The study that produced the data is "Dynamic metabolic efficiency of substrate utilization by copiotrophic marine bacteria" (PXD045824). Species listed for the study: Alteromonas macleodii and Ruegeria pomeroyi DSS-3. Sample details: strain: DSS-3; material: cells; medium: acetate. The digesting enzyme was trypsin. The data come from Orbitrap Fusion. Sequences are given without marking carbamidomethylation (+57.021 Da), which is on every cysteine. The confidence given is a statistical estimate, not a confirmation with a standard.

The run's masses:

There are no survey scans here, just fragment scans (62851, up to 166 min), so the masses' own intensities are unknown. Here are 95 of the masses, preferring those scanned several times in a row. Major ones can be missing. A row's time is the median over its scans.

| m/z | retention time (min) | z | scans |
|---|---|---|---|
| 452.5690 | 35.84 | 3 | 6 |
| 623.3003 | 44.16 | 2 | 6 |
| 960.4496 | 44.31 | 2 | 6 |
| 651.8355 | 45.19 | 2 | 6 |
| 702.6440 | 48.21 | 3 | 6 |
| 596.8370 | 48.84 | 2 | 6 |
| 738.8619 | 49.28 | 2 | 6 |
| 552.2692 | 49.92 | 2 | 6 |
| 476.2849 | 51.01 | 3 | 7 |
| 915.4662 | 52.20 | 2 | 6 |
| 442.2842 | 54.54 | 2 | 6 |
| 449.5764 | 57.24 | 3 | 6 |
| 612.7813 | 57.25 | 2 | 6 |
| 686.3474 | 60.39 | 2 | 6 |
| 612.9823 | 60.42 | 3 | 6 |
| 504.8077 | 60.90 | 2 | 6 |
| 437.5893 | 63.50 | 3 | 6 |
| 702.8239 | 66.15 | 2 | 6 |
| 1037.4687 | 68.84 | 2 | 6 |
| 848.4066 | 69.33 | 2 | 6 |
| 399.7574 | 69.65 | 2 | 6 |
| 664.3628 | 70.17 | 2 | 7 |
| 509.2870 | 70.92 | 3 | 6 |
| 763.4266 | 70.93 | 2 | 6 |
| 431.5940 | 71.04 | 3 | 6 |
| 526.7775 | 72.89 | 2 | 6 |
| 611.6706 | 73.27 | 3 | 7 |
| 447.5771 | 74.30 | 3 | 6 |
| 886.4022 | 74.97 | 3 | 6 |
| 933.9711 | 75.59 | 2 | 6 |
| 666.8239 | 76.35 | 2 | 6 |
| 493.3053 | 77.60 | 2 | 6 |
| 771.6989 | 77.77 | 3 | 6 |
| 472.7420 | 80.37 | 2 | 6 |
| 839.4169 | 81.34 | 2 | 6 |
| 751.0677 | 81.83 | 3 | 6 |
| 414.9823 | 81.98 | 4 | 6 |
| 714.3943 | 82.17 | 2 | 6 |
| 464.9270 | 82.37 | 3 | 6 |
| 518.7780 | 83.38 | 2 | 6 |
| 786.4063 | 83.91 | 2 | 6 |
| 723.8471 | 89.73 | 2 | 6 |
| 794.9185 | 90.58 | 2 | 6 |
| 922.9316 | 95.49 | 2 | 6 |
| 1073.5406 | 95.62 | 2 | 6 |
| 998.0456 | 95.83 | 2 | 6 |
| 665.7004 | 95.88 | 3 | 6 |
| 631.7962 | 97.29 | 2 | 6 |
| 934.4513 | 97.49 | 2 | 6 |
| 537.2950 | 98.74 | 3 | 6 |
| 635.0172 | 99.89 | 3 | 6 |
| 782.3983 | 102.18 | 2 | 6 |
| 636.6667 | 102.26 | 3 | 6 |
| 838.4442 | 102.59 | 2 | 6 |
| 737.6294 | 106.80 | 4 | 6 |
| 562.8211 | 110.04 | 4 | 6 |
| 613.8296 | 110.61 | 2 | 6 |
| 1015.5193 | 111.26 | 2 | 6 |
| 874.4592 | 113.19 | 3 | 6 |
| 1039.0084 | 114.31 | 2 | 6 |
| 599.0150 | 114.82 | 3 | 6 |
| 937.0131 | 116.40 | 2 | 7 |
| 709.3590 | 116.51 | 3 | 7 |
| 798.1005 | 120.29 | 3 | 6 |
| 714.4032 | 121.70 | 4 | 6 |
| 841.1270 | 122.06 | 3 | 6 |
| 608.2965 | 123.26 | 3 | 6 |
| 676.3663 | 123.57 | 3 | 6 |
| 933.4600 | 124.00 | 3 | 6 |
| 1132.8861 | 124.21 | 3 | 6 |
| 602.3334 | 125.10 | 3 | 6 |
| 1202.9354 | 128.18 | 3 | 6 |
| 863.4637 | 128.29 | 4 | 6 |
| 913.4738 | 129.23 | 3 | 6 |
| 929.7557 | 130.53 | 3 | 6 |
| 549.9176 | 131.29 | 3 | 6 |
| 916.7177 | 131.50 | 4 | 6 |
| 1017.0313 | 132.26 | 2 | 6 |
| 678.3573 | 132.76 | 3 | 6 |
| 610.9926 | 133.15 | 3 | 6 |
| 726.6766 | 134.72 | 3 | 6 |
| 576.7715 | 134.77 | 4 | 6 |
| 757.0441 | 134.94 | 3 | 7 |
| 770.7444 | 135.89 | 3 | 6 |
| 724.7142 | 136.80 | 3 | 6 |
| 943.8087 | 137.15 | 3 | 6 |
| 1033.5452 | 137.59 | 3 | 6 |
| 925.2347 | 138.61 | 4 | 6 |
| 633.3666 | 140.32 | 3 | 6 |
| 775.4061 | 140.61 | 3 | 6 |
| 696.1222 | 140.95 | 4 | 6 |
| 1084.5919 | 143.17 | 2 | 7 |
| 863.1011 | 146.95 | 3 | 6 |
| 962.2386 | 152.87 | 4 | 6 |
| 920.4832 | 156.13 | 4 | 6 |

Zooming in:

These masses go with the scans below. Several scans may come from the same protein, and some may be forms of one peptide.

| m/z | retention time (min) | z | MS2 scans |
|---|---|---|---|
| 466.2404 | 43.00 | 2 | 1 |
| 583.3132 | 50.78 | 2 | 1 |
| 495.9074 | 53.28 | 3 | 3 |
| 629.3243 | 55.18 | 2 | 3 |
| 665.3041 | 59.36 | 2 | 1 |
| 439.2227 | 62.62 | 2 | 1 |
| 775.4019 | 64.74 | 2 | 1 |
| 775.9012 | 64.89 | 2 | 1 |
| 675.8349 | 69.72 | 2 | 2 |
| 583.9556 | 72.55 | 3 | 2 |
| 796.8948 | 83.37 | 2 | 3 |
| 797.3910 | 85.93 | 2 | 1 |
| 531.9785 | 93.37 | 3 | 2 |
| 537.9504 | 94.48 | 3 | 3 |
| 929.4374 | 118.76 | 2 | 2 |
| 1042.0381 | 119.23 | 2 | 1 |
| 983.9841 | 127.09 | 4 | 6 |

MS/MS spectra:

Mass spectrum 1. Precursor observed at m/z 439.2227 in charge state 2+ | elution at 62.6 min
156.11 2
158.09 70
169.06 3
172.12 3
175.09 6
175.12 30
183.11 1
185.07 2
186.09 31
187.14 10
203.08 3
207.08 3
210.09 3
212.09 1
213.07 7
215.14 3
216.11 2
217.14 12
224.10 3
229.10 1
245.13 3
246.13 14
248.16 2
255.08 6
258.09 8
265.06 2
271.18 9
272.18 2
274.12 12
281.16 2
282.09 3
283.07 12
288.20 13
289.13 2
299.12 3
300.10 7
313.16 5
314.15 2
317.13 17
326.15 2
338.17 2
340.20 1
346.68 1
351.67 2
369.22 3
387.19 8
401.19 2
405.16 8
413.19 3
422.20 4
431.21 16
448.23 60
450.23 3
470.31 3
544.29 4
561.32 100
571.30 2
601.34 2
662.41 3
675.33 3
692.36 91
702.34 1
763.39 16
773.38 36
Likeliest peptide: NAMICIR (99%)
Protein: Formate--tetrahydrofolate ligase (fhs1, Q5LNV0)
Peaks accounted for:
- a2, 158.09
- b2-NH3, 169.06
- internal AM-CO, 175.09
- y1, 175.12
- b2, 186.09
- internal AM, 203.08
- internal MI-CO, 217.14
- internal MI, 245.13
- internal IC-CO, 246.13
- y2-NH3, 271.18
- internal IC, 274.12
- y4^2+, 281.16
- y2, 288.20
- a3, 289.13
- b3-H2O, 299.12
- b3-NH3, 300.10
- b3, 317.13
- y5-NH3^2+, 338.17
- y5^2+, 346.68
- internal MIC, 405.16
- y3-NH3, 431.21
- y3, 448.23
- y4-NH3, 544.29
- y4, 561.32
- y5-NH3, 675.33
- y5, 692.36
- y6, 763.39

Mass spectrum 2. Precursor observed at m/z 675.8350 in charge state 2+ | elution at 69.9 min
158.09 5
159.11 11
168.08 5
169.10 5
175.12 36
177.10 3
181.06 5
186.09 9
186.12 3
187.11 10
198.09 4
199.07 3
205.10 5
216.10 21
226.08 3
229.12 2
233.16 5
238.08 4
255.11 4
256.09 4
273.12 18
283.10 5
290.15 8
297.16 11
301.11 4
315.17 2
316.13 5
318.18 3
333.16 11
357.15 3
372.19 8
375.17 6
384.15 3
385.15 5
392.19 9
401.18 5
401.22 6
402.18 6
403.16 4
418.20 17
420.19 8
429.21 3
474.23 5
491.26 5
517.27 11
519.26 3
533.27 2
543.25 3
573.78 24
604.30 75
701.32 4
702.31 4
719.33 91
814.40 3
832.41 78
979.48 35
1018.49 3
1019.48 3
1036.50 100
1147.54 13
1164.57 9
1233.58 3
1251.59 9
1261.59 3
Likeliest peptide: VSQGFIDSVQDR (99%)
Protein: Formate--tetrahydrofolate ligase (fhs1, Q5LNV0)
Peaks accounted for:
- y1-NH3, 158.09
- a2, 159.11
- b2-H2O, 169.10
- y1, 175.12
- internal GF-CO, 177.10
- internal QG, 186.09
- b2, 187.11
- internal SQ-H2O, 198.09
- internal GF, 205.10
- internal SQ, 216.10
- internal ID, 229.12
- y2-NH3, 273.12
- y2, 290.15
- b3-H2O, 297.16
- b3, 315.17
- internal GFI, 318.18
- internal QGF, 333.16
- b4, 372.19
- y3-NH3, 401.18
- y3, 418.20
- internal SQGF, 420.19
- a5, 491.26
- y4, 517.27
- b5, 519.26
- y10-H2O^2+, 573.78
- y5, 604.30
- y6-H2O, 701.32
- y6-NH3, 702.31
- y6, 719.33
- y7-H2O, 814.40
- y7, 832.41
- y8, 979.48
- y9-H2O, 1018.49
- y9-NH3, 1019.48
- y9, 1036.50
- y10-NH3, 1147.54
- y10, 1164.57
- y11-H2O, 1233.58
- y11, 1251.59

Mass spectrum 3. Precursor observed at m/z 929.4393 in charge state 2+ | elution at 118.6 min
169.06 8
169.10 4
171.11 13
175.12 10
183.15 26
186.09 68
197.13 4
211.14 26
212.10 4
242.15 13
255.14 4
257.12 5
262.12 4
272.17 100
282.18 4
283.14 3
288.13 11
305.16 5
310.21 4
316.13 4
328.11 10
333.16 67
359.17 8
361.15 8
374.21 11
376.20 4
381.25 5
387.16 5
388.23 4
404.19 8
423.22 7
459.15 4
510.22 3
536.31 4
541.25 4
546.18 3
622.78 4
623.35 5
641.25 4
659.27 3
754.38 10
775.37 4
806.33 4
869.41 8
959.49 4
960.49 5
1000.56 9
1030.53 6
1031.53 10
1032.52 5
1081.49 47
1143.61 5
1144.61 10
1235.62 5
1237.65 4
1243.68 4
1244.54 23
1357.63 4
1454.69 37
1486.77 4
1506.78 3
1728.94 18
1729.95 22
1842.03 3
Likeliest peptide: ANFAPIYPDDMSLFEK (99%)
Protein: Formate--tetrahydrofolate ligase (fhs1, Q5LNV0)
Peaks accounted for:
- b2-NH3, 169.06
- internal AP, 169.10
- internal PI-CO, 183.15
- b2, 186.09
- internal PI, 211.14
- internal NF, 262.12
- internal API, 282.18
- a3, 305.16
- b3-NH3, 316.13
- internal PDD, 328.11
- b3, 333.16
- internal PIY, 374.21
- a4, 376.20
- b4-NH3, 387.16
- b4, 404.19
- y3, 423.22
- internal PDDM, 459.15
- y4, 536.31
- y9^2+, 541.25
- internal PDDMS, 546.18
- y10^2+, 622.78
- internal PDDMSL, 659.27
- y6, 754.38
- y7, 869.41
- y9, 1081.49
- y10, 1244.54
- y11, 1357.63
- y12, 1454.69
Another precursor seems to contribute: AQGLGDAVIAALSANDAAAR [z=2] - y1 175.12, b3 257.12, y4 388.23, y8 775.37, y10 959.49, y11 1030.53, y12 1143.61

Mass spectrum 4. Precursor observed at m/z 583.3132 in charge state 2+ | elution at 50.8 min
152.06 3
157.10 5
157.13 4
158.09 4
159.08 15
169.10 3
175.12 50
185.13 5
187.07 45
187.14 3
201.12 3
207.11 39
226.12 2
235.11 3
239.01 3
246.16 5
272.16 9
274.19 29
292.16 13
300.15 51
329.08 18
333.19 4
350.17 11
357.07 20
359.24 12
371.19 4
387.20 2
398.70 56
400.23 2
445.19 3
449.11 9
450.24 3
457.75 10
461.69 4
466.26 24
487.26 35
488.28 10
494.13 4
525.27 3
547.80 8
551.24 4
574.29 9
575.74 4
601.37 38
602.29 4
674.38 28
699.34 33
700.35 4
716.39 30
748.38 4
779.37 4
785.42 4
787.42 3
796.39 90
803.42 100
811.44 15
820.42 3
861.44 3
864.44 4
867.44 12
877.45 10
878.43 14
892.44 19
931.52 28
Likeliest peptide: AYKSDIEIAR (99%)
Protein: Formate--tetrahydrofolate ligase (fhs1, Q5LNV0)
Peaks accounted for:
- internal IA-CO, 157.13
- y1-NH3, 158.09
- y1, 175.12
- internal IA, 185.13
- a2, 207.11
- b2, 235.11
- y2, 246.16
- internal YK, 292.16
- y3, 359.24
- internal SDIE, 445.19
- b4, 450.24
- y8-NH3^2+, 457.75
- y8^2+, 466.26
- y4, 488.28
- y9^2+, 547.80
- y5, 601.37
- y6, 716.39
- y7-H2O, 785.42
- y7, 803.42
- y8, 931.52

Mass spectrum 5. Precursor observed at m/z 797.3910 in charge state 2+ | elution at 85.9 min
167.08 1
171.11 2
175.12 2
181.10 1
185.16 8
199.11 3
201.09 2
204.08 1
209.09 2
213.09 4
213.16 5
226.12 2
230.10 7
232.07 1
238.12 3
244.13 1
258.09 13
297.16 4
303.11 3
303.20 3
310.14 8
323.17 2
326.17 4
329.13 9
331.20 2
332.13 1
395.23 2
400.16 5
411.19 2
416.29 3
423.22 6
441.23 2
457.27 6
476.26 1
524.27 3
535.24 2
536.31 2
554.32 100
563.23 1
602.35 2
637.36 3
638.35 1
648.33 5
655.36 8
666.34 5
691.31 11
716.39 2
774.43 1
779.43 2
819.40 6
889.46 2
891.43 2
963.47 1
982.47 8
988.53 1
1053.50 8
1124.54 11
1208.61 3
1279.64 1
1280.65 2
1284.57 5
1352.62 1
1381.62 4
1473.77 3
Likeliest peptide: QITCSLGGVSN(+0.98)GFPR (30%)
Protein: Formate--tetrahydrofolate ligase (fhs1, Q5LNV0), if the peptide is right
Peaks accounted for:
- y1, 175.12
- b3-NH3, 326.17
- y4, 476.26
- y9, 891.43
- y13, 1352.62

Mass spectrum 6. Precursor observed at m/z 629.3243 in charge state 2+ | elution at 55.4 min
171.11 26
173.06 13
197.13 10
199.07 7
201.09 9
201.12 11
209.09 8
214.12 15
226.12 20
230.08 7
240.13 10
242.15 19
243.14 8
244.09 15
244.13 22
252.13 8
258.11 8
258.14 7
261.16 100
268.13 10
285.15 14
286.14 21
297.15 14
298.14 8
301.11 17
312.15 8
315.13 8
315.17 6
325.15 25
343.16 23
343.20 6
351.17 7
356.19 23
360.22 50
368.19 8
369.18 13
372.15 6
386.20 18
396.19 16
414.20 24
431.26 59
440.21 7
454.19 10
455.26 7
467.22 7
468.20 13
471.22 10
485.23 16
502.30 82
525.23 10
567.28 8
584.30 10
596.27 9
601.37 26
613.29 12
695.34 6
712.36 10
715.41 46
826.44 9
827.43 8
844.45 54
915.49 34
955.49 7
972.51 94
Likeliest peptide: GDLGAENVAAVNK (99%)
Protein: Formate--tetrahydrofolate ligase (fhs1, Q5LNV0)
Peaks accounted for:
- internal LG, 171.11
- b2, 173.06
- internal AE, 201.09
- internal NV, 214.12
- internal LGA, 242.15
- y2-H2O, 243.14
- internal EN, 244.09
- y2-NH3, 244.13
- internal GAE, 258.11
- a3, 258.14
- y2, 261.16
- b3-H2O, 268.13
- internal NVA, 285.15
- b3, 286.14
- internal AEN, 315.13
- a4, 315.17
- b4-H2O, 325.15
- b4, 343.16
- y3-NH3, 343.20
- internal NVAA, 356.19
- y3, 360.22
- internal GAEN, 372.15
- a5, 386.20
- b5-H2O, 396.19
- b5, 414.20
- y4, 431.26
- y5, 502.30
- b6-H2O, 525.23
- y6, 601.37
- y7, 715.41
- y8-H2O, 826.44
- y8-NH3, 827.43
- y8, 844.45
- y9, 915.49
- y10-NH3, 955.49
- y10, 972.51

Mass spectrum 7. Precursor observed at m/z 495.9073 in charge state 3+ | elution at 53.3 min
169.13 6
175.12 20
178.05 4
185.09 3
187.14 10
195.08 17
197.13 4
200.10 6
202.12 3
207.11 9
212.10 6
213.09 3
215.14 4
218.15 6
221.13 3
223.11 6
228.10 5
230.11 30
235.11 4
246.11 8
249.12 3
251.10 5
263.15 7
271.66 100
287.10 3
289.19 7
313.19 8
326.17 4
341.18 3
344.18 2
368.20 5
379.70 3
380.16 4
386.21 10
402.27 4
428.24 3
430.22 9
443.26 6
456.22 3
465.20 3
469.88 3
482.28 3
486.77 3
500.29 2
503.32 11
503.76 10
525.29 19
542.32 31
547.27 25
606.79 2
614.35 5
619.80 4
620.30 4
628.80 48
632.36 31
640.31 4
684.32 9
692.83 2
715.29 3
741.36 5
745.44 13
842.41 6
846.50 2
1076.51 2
Likeliest peptide: TQYSFTTDPNRR (99%)
Protein: Formate--tetrahydrofolate ligase (fhs1, Q5LNV0)
Peaks accounted for:
- y1, 175.12
- a2, 202.12
- internal SF-CO, 207.11
- b2-H2O, 212.10
- b2-NH3, 213.09
- internal FT-CO, 221.13
- internal YS-CO, 223.11
- b2, 230.11
- internal SF, 235.11
- internal FT, 249.12
- internal YS, 251.10
- y4-NH3^2+, 263.15
- y4^2+, 271.66
- internal PNR, 368.20
- y6^2+, 379.70
- y3-NH3, 428.24
- y7^2+, 430.22
- internal FTTD, 465.20
- y8^2+, 503.76
- y4-NH3, 525.29
- y4, 542.32
- y9^2+, 547.27
- y10-H2O^2+, 619.80
- y10-NH3^2+, 620.30
- y10^2+, 628.80
- y5-NH3, 640.31
- y11-NH3^2+, 684.32
- y11^2+, 692.83
- y6-NH3, 741.36
- y7-NH3, 842.41
- y9-NH3, 1076.51

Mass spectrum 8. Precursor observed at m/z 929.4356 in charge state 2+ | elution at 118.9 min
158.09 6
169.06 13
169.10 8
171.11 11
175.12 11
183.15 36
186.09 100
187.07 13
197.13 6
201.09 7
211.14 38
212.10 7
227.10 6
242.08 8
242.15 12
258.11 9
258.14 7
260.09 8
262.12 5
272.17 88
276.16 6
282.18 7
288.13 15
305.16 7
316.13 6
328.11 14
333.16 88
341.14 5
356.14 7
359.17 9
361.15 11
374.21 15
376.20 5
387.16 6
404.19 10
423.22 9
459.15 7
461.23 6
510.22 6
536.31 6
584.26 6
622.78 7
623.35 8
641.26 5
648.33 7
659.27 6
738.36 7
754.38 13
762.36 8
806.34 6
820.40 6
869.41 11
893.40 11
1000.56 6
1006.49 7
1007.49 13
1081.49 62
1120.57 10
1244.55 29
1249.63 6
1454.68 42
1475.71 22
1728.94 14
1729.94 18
The same precursor as scan 3 and at about the same time. The peaks in common include scan 3's y3, y4, y6, y7, y9, y10, y10^2+ and y12.
Likeliest peptide: ANFAPIYPDDMSLFEK (99%)
Protein: Formate--tetrahydrofolate ligase (fhs1, Q5LNV0)
Peaks accounted for:
- a2, 158.09
- b2-NH3, 169.06
- internal AP, 169.10
- internal PI-CO, 183.15
- b2, 186.09
- internal PI, 211.14
- y2-H2O, 258.14
- internal NF, 262.12
- y2, 276.16
- internal API, 282.18
- a3, 305.16
- b3-NH3, 316.13
- internal PDD, 328.11
- b3, 333.16
- internal PIY, 374.21
- a4, 376.20
- b4, 404.19
- y3, 423.22
- internal PDDM, 459.15
- y4, 536.31
- y10^2+, 622.78
- internal PDDMSL, 659.27
- y6, 754.38
- y7, 869.41
- y9, 1081.49
- y10, 1244.55
- y12, 1454.68

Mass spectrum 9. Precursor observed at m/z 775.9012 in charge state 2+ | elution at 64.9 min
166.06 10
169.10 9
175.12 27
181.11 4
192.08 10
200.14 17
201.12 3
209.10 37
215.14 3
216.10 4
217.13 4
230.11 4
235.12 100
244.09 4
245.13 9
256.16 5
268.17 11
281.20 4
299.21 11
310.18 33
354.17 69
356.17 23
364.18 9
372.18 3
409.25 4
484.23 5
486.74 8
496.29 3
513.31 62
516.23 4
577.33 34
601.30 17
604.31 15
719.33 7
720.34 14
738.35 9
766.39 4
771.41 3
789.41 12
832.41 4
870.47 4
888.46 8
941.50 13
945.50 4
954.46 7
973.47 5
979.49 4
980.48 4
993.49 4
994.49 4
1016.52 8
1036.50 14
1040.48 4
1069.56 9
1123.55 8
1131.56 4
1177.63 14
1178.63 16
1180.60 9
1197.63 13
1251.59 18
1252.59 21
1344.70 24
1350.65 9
Likeliest peptide: AKVSQGFIDSVQDR with an M+1 precursor (99%)
Protein: Formate--tetrahydrofolate ligase (fhs1, Q5LNV0)
Peaks accounted for:
- y1, 175.12
- b2, 200.14
- b3-H2O, 281.20
- b3, 299.21
- b5-H2O, 496.29
- y5, 604.31
- y6, 719.33
- precursor-H2O^2+, 766.39
- y7, 832.41
- y8, 979.49
- b10-NH3, 1016.52
- y9, 1036.50
- y11, 1251.59
- y11 isotope, 1252.59
- y12, 1350.65

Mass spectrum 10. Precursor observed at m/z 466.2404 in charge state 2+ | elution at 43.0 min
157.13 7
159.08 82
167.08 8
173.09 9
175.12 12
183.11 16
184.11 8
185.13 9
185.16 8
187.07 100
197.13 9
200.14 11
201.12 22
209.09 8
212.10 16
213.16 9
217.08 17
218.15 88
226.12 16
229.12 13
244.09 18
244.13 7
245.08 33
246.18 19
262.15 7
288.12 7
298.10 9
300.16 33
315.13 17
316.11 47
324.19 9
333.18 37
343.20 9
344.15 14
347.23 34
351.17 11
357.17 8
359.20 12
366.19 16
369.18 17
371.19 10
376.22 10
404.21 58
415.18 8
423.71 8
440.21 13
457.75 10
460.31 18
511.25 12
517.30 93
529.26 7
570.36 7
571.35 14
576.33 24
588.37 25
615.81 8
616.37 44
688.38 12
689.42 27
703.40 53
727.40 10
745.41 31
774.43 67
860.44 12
Likeliest peptide: ADEVLADAK (99%)
Protein: Formate--tetrahydrofolate ligase (fhs1, Q5LNV0)
Peaks accounted for:
- internal LA-CO, 157.13
- a2, 159.08
- internal LA, 185.13
- internal VL-CO, 185.16
- b2, 187.07
- y2-H2O, 200.14
- y2-NH3, 201.12
- internal VL, 213.16
- internal DE-CO, 217.08
- y2, 218.15
- internal EV, 229.12
- internal DE, 245.08
- a3, 288.12
- b3-H2O, 298.10
- internal LAD, 300.16
- b3, 316.11
- y3, 333.18
- internal DEV, 344.15
- internal LADA, 371.19
- y4, 404.21
- b4, 415.18
- y5, 517.30
- y6, 616.37
- y7-H2O, 727.40
- y7, 745.41
- y8, 860.44
Another precursor seems to contribute: GTADQLTVK [z=2] - y2 246.18, y3 347.23, y4 460.31, y5 588.37, y6 703.40, y7 774.43

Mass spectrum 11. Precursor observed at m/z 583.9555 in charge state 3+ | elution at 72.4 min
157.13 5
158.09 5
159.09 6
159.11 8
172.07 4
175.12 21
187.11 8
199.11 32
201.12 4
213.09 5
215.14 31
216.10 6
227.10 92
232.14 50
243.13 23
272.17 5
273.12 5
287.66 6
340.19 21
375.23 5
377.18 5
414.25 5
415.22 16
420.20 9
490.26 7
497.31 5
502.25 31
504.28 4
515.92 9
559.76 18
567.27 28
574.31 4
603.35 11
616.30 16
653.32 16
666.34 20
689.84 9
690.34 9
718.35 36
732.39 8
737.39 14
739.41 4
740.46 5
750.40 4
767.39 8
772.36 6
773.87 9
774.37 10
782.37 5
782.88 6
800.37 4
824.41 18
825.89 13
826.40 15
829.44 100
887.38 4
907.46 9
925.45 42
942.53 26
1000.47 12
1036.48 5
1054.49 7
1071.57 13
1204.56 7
Likeliest peptide: VSQGFIDSVQDRADGR (99%)
Protein: Formate--tetrahydrofolate ligase (fhs1, Q5LNV0)
Peaks accounted for:
- y1-NH3, 158.09
- a2, 159.11
- y1, 175.12
- b2, 187.11
- y2, 232.14
- internal SQG, 273.12
- y5^2+, 287.66
- y9^2+, 502.25
- y10^2+, 559.76
- y5, 574.31
- y11^2+, 616.30
- y12^2+, 689.84
- y12^2+ isotope, 690.34
- y13^2+, 718.35
- y14-NH3^2+, 773.87
- y14-NH3^2+ isotope, 774.37
- y14^2+, 782.37
- y14^2+ isotope, 782.88
- y7-NH3, 800.37
- y15^2+, 825.89
- y15^2+ isotope, 826.40

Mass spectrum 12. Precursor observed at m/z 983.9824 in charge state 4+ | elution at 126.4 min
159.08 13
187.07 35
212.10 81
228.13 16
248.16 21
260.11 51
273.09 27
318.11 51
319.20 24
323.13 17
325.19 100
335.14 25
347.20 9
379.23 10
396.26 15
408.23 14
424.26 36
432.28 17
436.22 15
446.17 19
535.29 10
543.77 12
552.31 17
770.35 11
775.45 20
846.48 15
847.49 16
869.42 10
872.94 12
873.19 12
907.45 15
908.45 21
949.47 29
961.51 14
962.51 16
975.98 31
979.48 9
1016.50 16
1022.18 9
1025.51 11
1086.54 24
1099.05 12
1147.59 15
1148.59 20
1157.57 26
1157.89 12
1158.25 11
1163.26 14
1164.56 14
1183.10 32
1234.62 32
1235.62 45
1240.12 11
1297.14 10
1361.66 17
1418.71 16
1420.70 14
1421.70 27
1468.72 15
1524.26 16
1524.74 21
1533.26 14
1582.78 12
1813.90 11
Likeliest peptide: DAMQPNLVQTLENNPAFVHGGPFANIAHGCNSVIATK (99%)
Protein: Formate--tetrahydrofolate ligase (fhs1, Q5LNV0)
Peaks accounted for:
- a2, 159.08
- b2, 187.07
- internal GGP, 212.10
- y2, 248.16
- b3, 318.11
- y3, 319.20
- internal PNL, 325.19
- internal PNLV, 424.26
- y4, 432.28
- b4, 446.17
- y10^2+, 543.77
- internal PNLVQ, 552.31
- b7, 770.35
- b8, 869.42
- y18^2+, 907.45
- y9, 949.47
- y19^2+, 975.98
- y28^3+, 979.48
- y20-H2O^2+, 1016.50
- y29^3+, 1022.18
- y20^2+, 1025.51
- y10, 1086.54
- y21^2+, 1099.05
- y11, 1157.57
- y33^3+, 1163.26
- y23^2+, 1183.10
- y24^2+, 1240.12
- y25^2+, 1297.14
- y26^2+, 1361.66
- y28^2+, 1468.72
- y18, 1813.90

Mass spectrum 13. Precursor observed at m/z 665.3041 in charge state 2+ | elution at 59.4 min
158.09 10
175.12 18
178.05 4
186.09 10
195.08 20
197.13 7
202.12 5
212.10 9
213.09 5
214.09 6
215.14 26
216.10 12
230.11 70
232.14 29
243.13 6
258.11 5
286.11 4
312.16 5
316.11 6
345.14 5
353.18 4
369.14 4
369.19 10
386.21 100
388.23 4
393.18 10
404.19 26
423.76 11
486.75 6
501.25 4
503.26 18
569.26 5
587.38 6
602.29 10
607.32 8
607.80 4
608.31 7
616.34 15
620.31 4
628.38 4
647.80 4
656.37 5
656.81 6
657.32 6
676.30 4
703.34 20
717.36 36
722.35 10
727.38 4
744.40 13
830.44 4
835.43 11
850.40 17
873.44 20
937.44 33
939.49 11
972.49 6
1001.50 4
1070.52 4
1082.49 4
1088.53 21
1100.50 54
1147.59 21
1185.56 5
Against scan 7, this peptide measures about 156.11 Da lighter. The peaks in common include that scan's b2 and y1. Moved by the same mass: that scan's y4 to 386.21 (y3 here).
Likeliest peptide: TQYSFTTDPNR (99%)
Protein: Formate--tetrahydrofolate ligase (fhs1, Q5LNV0)
Peaks accounted for:
- y1-NH3, 158.09
- y1, 175.12
- a2, 202.12
- b2-H2O, 212.10
- b2-NH3, 213.09
- b2, 230.11
- y3-NH3, 369.19
- y3, 386.21
- b3, 393.18
- y5, 602.29
- y6, 703.34
- y7, 850.40
- y8, 937.44
- y9-H2O, 1082.49
- y9, 1100.50
Another precursor seems to contribute: EISQEQLVGDGR [z=2] - y2 232.14, b2 243.13, y4 404.19, y5 503.26, y6 616.34, y7 744.40, y8 873.44, y9 1001.50, y10 1088.53

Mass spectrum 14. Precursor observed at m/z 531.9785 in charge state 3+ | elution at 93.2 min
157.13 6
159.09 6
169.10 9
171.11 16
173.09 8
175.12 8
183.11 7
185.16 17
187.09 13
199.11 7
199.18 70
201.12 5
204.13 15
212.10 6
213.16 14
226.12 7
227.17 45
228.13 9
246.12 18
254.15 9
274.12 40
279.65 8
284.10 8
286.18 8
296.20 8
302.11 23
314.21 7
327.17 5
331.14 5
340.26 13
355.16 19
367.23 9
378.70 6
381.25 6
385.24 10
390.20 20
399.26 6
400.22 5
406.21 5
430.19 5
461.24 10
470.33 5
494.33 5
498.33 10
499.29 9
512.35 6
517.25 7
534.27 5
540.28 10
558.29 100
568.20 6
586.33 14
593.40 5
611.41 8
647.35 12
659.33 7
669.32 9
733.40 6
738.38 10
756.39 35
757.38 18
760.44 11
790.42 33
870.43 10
Likeliest peptide: LILVTAINPTPAGEGK (99%)
Protein: Formate--tetrahydrofolate ligase (fhs1, Q5LNV0)
Peaks accounted for:
- internal PA, 169.10
- internal PT-CO, 171.11
- internal TA, 173.09
- internal VT-H2O, 183.11
- internal LV-CO, 185.16
- y4-NH3^2+, 187.09
- internal PT, 199.11
- a2, 199.18
- internal VT, 201.12
- y2, 204.13
- internal NP, 212.10
- internal LV, 213.16
- internal PAG, 226.12
- b2, 227.17
- internal IN, 228.13
- y6^2+, 279.65
- internal TAI, 286.18
- internal LVT-H2O, 296.20
- internal LVT, 314.21
- internal TPAG, 327.17
- b3, 340.26
- internal PAGE, 355.16
- y8^2+, 378.70
- internal LVTA, 385.24
- y4, 390.20
- internal TAIN, 400.22
- y5, 461.24
- y6-H2O, 540.28
- y6, 558.29
- b6-H2O, 593.40
- b6, 611.41
- y7, 659.33
- y8-H2O, 738.38
- y8, 756.39
- y9, 870.43
Another precursor seems to contribute: DWIIQQMK [z=2] - b2 302.11, y3 406.21, y4 534.27, y5 647.35, y6 760.44

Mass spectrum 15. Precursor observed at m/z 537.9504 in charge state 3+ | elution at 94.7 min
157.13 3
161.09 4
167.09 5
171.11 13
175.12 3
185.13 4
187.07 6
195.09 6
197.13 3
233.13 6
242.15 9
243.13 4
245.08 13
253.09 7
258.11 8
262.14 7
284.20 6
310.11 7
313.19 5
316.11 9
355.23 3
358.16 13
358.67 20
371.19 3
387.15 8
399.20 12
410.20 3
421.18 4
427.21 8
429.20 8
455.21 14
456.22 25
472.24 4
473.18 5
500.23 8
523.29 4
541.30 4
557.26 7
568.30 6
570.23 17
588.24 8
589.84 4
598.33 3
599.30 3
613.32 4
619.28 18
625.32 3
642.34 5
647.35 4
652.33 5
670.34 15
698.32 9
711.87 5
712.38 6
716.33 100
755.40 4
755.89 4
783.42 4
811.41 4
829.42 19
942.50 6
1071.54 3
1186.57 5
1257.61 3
Likeliest peptide: LGIAADELLPYGHDK (99%)
Protein: Formate--tetrahydrofolate ligase (fhs1, Q5LNV0)
Peaks accounted for:
- internal IA-CO, 157.13
- internal GH-CO, 167.09
- b2, 171.11
- internal IA, 185.13
- internal AD, 187.07
- internal GH, 195.09
- internal GIA, 242.15
- internal EL, 243.13
- internal DE, 245.08
- internal HD, 253.09
- internal AAD, 258.11
- y2, 262.14
- b3, 284.20
- internal GHD, 310.11
- internal GIAA, 313.19
- internal ADE, 316.11
- b4, 355.23
- internal DEL, 358.16
- y6^2+, 358.67
- internal IAAD, 371.19
- internal AADE, 387.15
- y3, 399.20
- internal ADEL, 429.20
- internal PYGH, 455.21
- y4, 456.22
- internal YGHD, 473.18
- b6-H2O, 523.29
- b6, 541.30
- internal PYGHD, 570.23
- y5, 619.28
- a7, 642.34
- b7-H2O, 652.33
- b7, 670.34
- y6-H2O, 698.32
- y6, 716.33
- b8, 783.42
- y7-H2O, 811.41
- y7, 829.42
- y8, 942.50
- y9, 1071.54
- y10, 1186.57
- y11, 1257.61

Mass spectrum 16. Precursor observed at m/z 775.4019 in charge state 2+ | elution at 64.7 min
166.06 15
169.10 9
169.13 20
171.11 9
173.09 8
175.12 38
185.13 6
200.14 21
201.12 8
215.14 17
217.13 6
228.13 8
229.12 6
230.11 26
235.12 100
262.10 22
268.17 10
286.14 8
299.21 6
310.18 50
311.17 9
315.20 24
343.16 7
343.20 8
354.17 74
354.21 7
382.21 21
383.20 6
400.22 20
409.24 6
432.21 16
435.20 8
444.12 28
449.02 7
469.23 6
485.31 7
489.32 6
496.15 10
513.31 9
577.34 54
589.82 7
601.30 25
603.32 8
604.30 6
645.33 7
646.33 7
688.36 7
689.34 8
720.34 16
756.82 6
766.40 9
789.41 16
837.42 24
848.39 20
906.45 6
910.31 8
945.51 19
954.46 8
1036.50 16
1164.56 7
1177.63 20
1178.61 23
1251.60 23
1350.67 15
Against scan 2, this peptide measures about 199.13 Da heavier. The peaks in common include that scan's y1, y5, y9, y10 and y11.
Likeliest peptide: AKVSQGFIDSVQDR (90%)
Protein: Formate--tetrahydrofolate ligase (fhs1, Q5LNV0)
Peaks accounted for:
- y1, 175.12
- b2, 200.14
- b3, 299.21
- y5, 604.30
- precursor-H2O^2+, 766.40
- y9, 1036.50
- y10, 1164.56
- y11, 1251.60
- y12, 1350.67
Another precursor seems to contribute: HPHPFLQDPAVYK [z=2] - b2 235.12, y2 310.18, y3 409.24, b4 469.23, y5 577.34, y10 1177.63

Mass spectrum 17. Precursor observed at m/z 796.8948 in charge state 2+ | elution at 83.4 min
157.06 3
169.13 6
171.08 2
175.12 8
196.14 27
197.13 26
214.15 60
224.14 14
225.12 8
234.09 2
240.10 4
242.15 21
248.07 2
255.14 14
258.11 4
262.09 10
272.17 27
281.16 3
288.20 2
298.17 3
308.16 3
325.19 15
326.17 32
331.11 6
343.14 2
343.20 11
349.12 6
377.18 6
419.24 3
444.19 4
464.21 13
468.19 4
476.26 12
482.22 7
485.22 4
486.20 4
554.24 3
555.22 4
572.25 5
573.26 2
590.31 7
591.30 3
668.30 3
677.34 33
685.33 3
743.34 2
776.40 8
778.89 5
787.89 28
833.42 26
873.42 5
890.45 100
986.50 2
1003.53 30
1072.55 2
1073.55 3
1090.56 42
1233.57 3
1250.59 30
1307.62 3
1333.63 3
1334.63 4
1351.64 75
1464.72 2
Likeliest peptide: QITCSLGGVSNGFPR (99%)
Protein: Formate--tetrahydrofolate ligase (fhs1, Q5LNV0)
Peaks accounted for:
- y1, 175.12
- a2, 214.15
- b2-H2O, 224.14
- b2-NH3, 225.12
- internal TC-CO, 234.09
- b2, 242.15
- internal CS, 248.07
- y2-NH3, 255.14
- internal TC, 262.09
- y2, 272.17
- b3-H2O, 325.19
- b3-NH3, 326.17
- internal TCS-H2O, 331.11
- b3, 343.20
- internal TCS, 349.12
- y3, 419.24
- y4, 476.26
- b4-H2O, 485.22
- b4-NH3, 486.20
- b5-H2O, 572.25
- y6, 677.34
- b6-H2O, 685.33
- b7-NH3, 743.34
- y7, 776.40
- precursor-H2O^2+, 787.89
- y8, 833.42
- y9-NH3, 873.42
- y9, 890.45
- y10-NH3, 986.50
- y10, 1003.53
- y11-H2O, 1072.55
- y11-H2O isotope, 1073.55
- y11, 1090.56
- y12-NH3, 1233.57
- y12, 1250.59
- y13-H2O, 1333.63
- y13-H2O isotope, 1334.63
- y13, 1351.64
- y14, 1464.72

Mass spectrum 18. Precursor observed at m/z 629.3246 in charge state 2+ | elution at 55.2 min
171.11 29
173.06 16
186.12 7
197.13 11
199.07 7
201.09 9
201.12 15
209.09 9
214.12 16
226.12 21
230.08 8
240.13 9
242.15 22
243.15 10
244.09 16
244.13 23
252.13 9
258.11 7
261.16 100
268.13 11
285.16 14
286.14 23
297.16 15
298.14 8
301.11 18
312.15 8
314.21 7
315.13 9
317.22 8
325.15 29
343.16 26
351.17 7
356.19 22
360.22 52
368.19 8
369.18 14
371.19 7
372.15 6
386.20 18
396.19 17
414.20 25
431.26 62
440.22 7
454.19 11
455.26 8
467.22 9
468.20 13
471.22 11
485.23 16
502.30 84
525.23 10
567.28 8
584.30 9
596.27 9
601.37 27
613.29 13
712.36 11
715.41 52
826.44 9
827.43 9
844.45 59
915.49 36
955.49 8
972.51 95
The same precursor as scan 6 and at about the same time. Recurring here: scan 6's y3, y4, y5, y6, y7, y8, y9 and y10.
Likeliest peptide: GDLGAENVAAVNK (99%)
Protein: Formate--tetrahydrofolate ligase (fhs1, Q5LNV0)
Peaks accounted for:
- internal LG, 171.11
- b2, 173.06
- internal NV-CO, 186.12
- internal AE, 201.09
- internal NV, 214.12
- internal LGA, 242.15
- y2-H2O, 243.15
- internal EN, 244.09
- y2-NH3, 244.13
- internal GAE, 258.11
- y2, 261.16
- b3-H2O, 268.13
- internal NVA, 285.16
- b3, 286.14
- internal AEN, 315.13
- b4-H2O, 325.15
- b4, 343.16
- internal NVAA, 356.19
- y3, 360.22
- internal LGAE, 371.19
- internal GAEN, 372.15
- a5, 386.20
- b5-H2O, 396.19
- b5, 414.20
- y4, 431.26
- y5, 502.30
- b6-H2O, 525.23
- y6, 601.37
- y7, 715.41
- y8-H2O, 826.44
- y8-NH3, 827.43
- y8, 844.45
- y9, 915.49
- y10-NH3, 955.49
- y10, 972.51

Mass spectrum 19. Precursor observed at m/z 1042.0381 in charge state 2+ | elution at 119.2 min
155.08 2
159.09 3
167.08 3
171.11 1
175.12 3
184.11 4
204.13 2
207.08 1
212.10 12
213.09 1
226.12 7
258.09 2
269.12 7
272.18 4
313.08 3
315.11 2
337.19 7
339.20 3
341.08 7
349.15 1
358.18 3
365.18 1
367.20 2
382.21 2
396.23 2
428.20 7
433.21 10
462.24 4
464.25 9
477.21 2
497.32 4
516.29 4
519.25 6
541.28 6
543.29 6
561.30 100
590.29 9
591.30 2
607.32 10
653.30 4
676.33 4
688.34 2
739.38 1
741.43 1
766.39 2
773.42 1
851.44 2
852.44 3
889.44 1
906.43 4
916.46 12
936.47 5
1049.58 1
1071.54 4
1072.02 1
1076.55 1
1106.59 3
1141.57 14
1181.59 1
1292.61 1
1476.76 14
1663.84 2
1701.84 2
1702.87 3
Likeliest peptide: LGPNPGAPCGLIFLDPPYGK (99%)
Protein: Methyltransferase, putative (SPO3738, Q5LM26)
Peaks accounted for:
- internal GP, 155.08
- b2, 171.11
- internal PN-CO, 184.11
- y2, 204.13
- internal PN, 212.10
- internal DP, 213.09
- internal PGA, 226.12
- internal PC, 258.09
- internal GPN, 269.12
- internal PCG, 315.11
- internal PPY, 358.18
- b4-NH3, 365.18
- y3, 367.20
- b4, 382.21
- internal PCGL, 428.20
- b5-NH3, 462.24
- y4, 464.25
- b6-NH3, 519.25
- internal PCGLI, 541.28
- y5, 561.30
- b7-NH3, 590.29
- b7, 607.32
- y6, 676.33
- internal PCGLIF, 688.34
- y16^2+, 851.44
- y8, 936.47
- y9, 1049.58
- y13, 1476.76
- y16, 1701.84

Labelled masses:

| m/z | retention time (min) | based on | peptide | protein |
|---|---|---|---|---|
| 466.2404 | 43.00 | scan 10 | ADEVLADAK | fhs1 |
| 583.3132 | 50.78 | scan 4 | AYKSDIEIAR | fhs1 |
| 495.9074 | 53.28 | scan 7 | TQYSFTTDPNRR | fhs1 |
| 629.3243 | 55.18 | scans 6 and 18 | GDLGAENVAAVNK | fhs1 |
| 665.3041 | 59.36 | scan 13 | TQYSFTTDPNR | fhs1 |
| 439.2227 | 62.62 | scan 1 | NAMICIR | fhs1 |
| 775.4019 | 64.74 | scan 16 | AKVSQGFIDSVQDR | fhs1 |
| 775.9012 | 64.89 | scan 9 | AKVSQGFIDSVQDR with an M+1 precursor | fhs1 |
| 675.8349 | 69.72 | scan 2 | VSQGFIDSVQDR | fhs1 |
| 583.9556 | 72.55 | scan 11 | VSQGFIDSVQDRADGR | fhs1 |
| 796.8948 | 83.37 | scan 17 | QITCSLGGVSNGFPR | fhs1 |
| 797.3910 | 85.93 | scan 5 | QITCSLGGVSN(+0.98)GFPR (only a guess) | fhs1, if the peptide is right |
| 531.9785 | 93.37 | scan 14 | LILVTAINPTPAGEGK | fhs1 |
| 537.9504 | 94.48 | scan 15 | LGIAADELLPYGHDK | fhs1 |
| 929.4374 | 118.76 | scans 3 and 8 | ANFAPIYPDDMSLFEK | fhs1 |
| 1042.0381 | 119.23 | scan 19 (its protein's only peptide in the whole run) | LGPNPGAPCGLIFLDPPYGK | Methyltransferase, putative (Q5LM26) (rests on one peptide) |
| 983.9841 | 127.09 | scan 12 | DAMQPNLVQTLENNPAFVHGGPFANIAHGCNSVIATK | fhs1 |

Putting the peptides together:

- Scans 1, 2, 3, 4, 6, 7, 8, 9, 10, 11, 12, 13, 14, 15, 16, 17 and 18: 14 peptides of Formate--tetrahydrofolate ligase (fhs1, Q5LNV0). These scans cover residues 2-11, 25-73, 90-96, 178-192, 252-288, 345-357, 434-449, 460-468 and 491-502 of its 558 residues. Scan 5 may belong here too.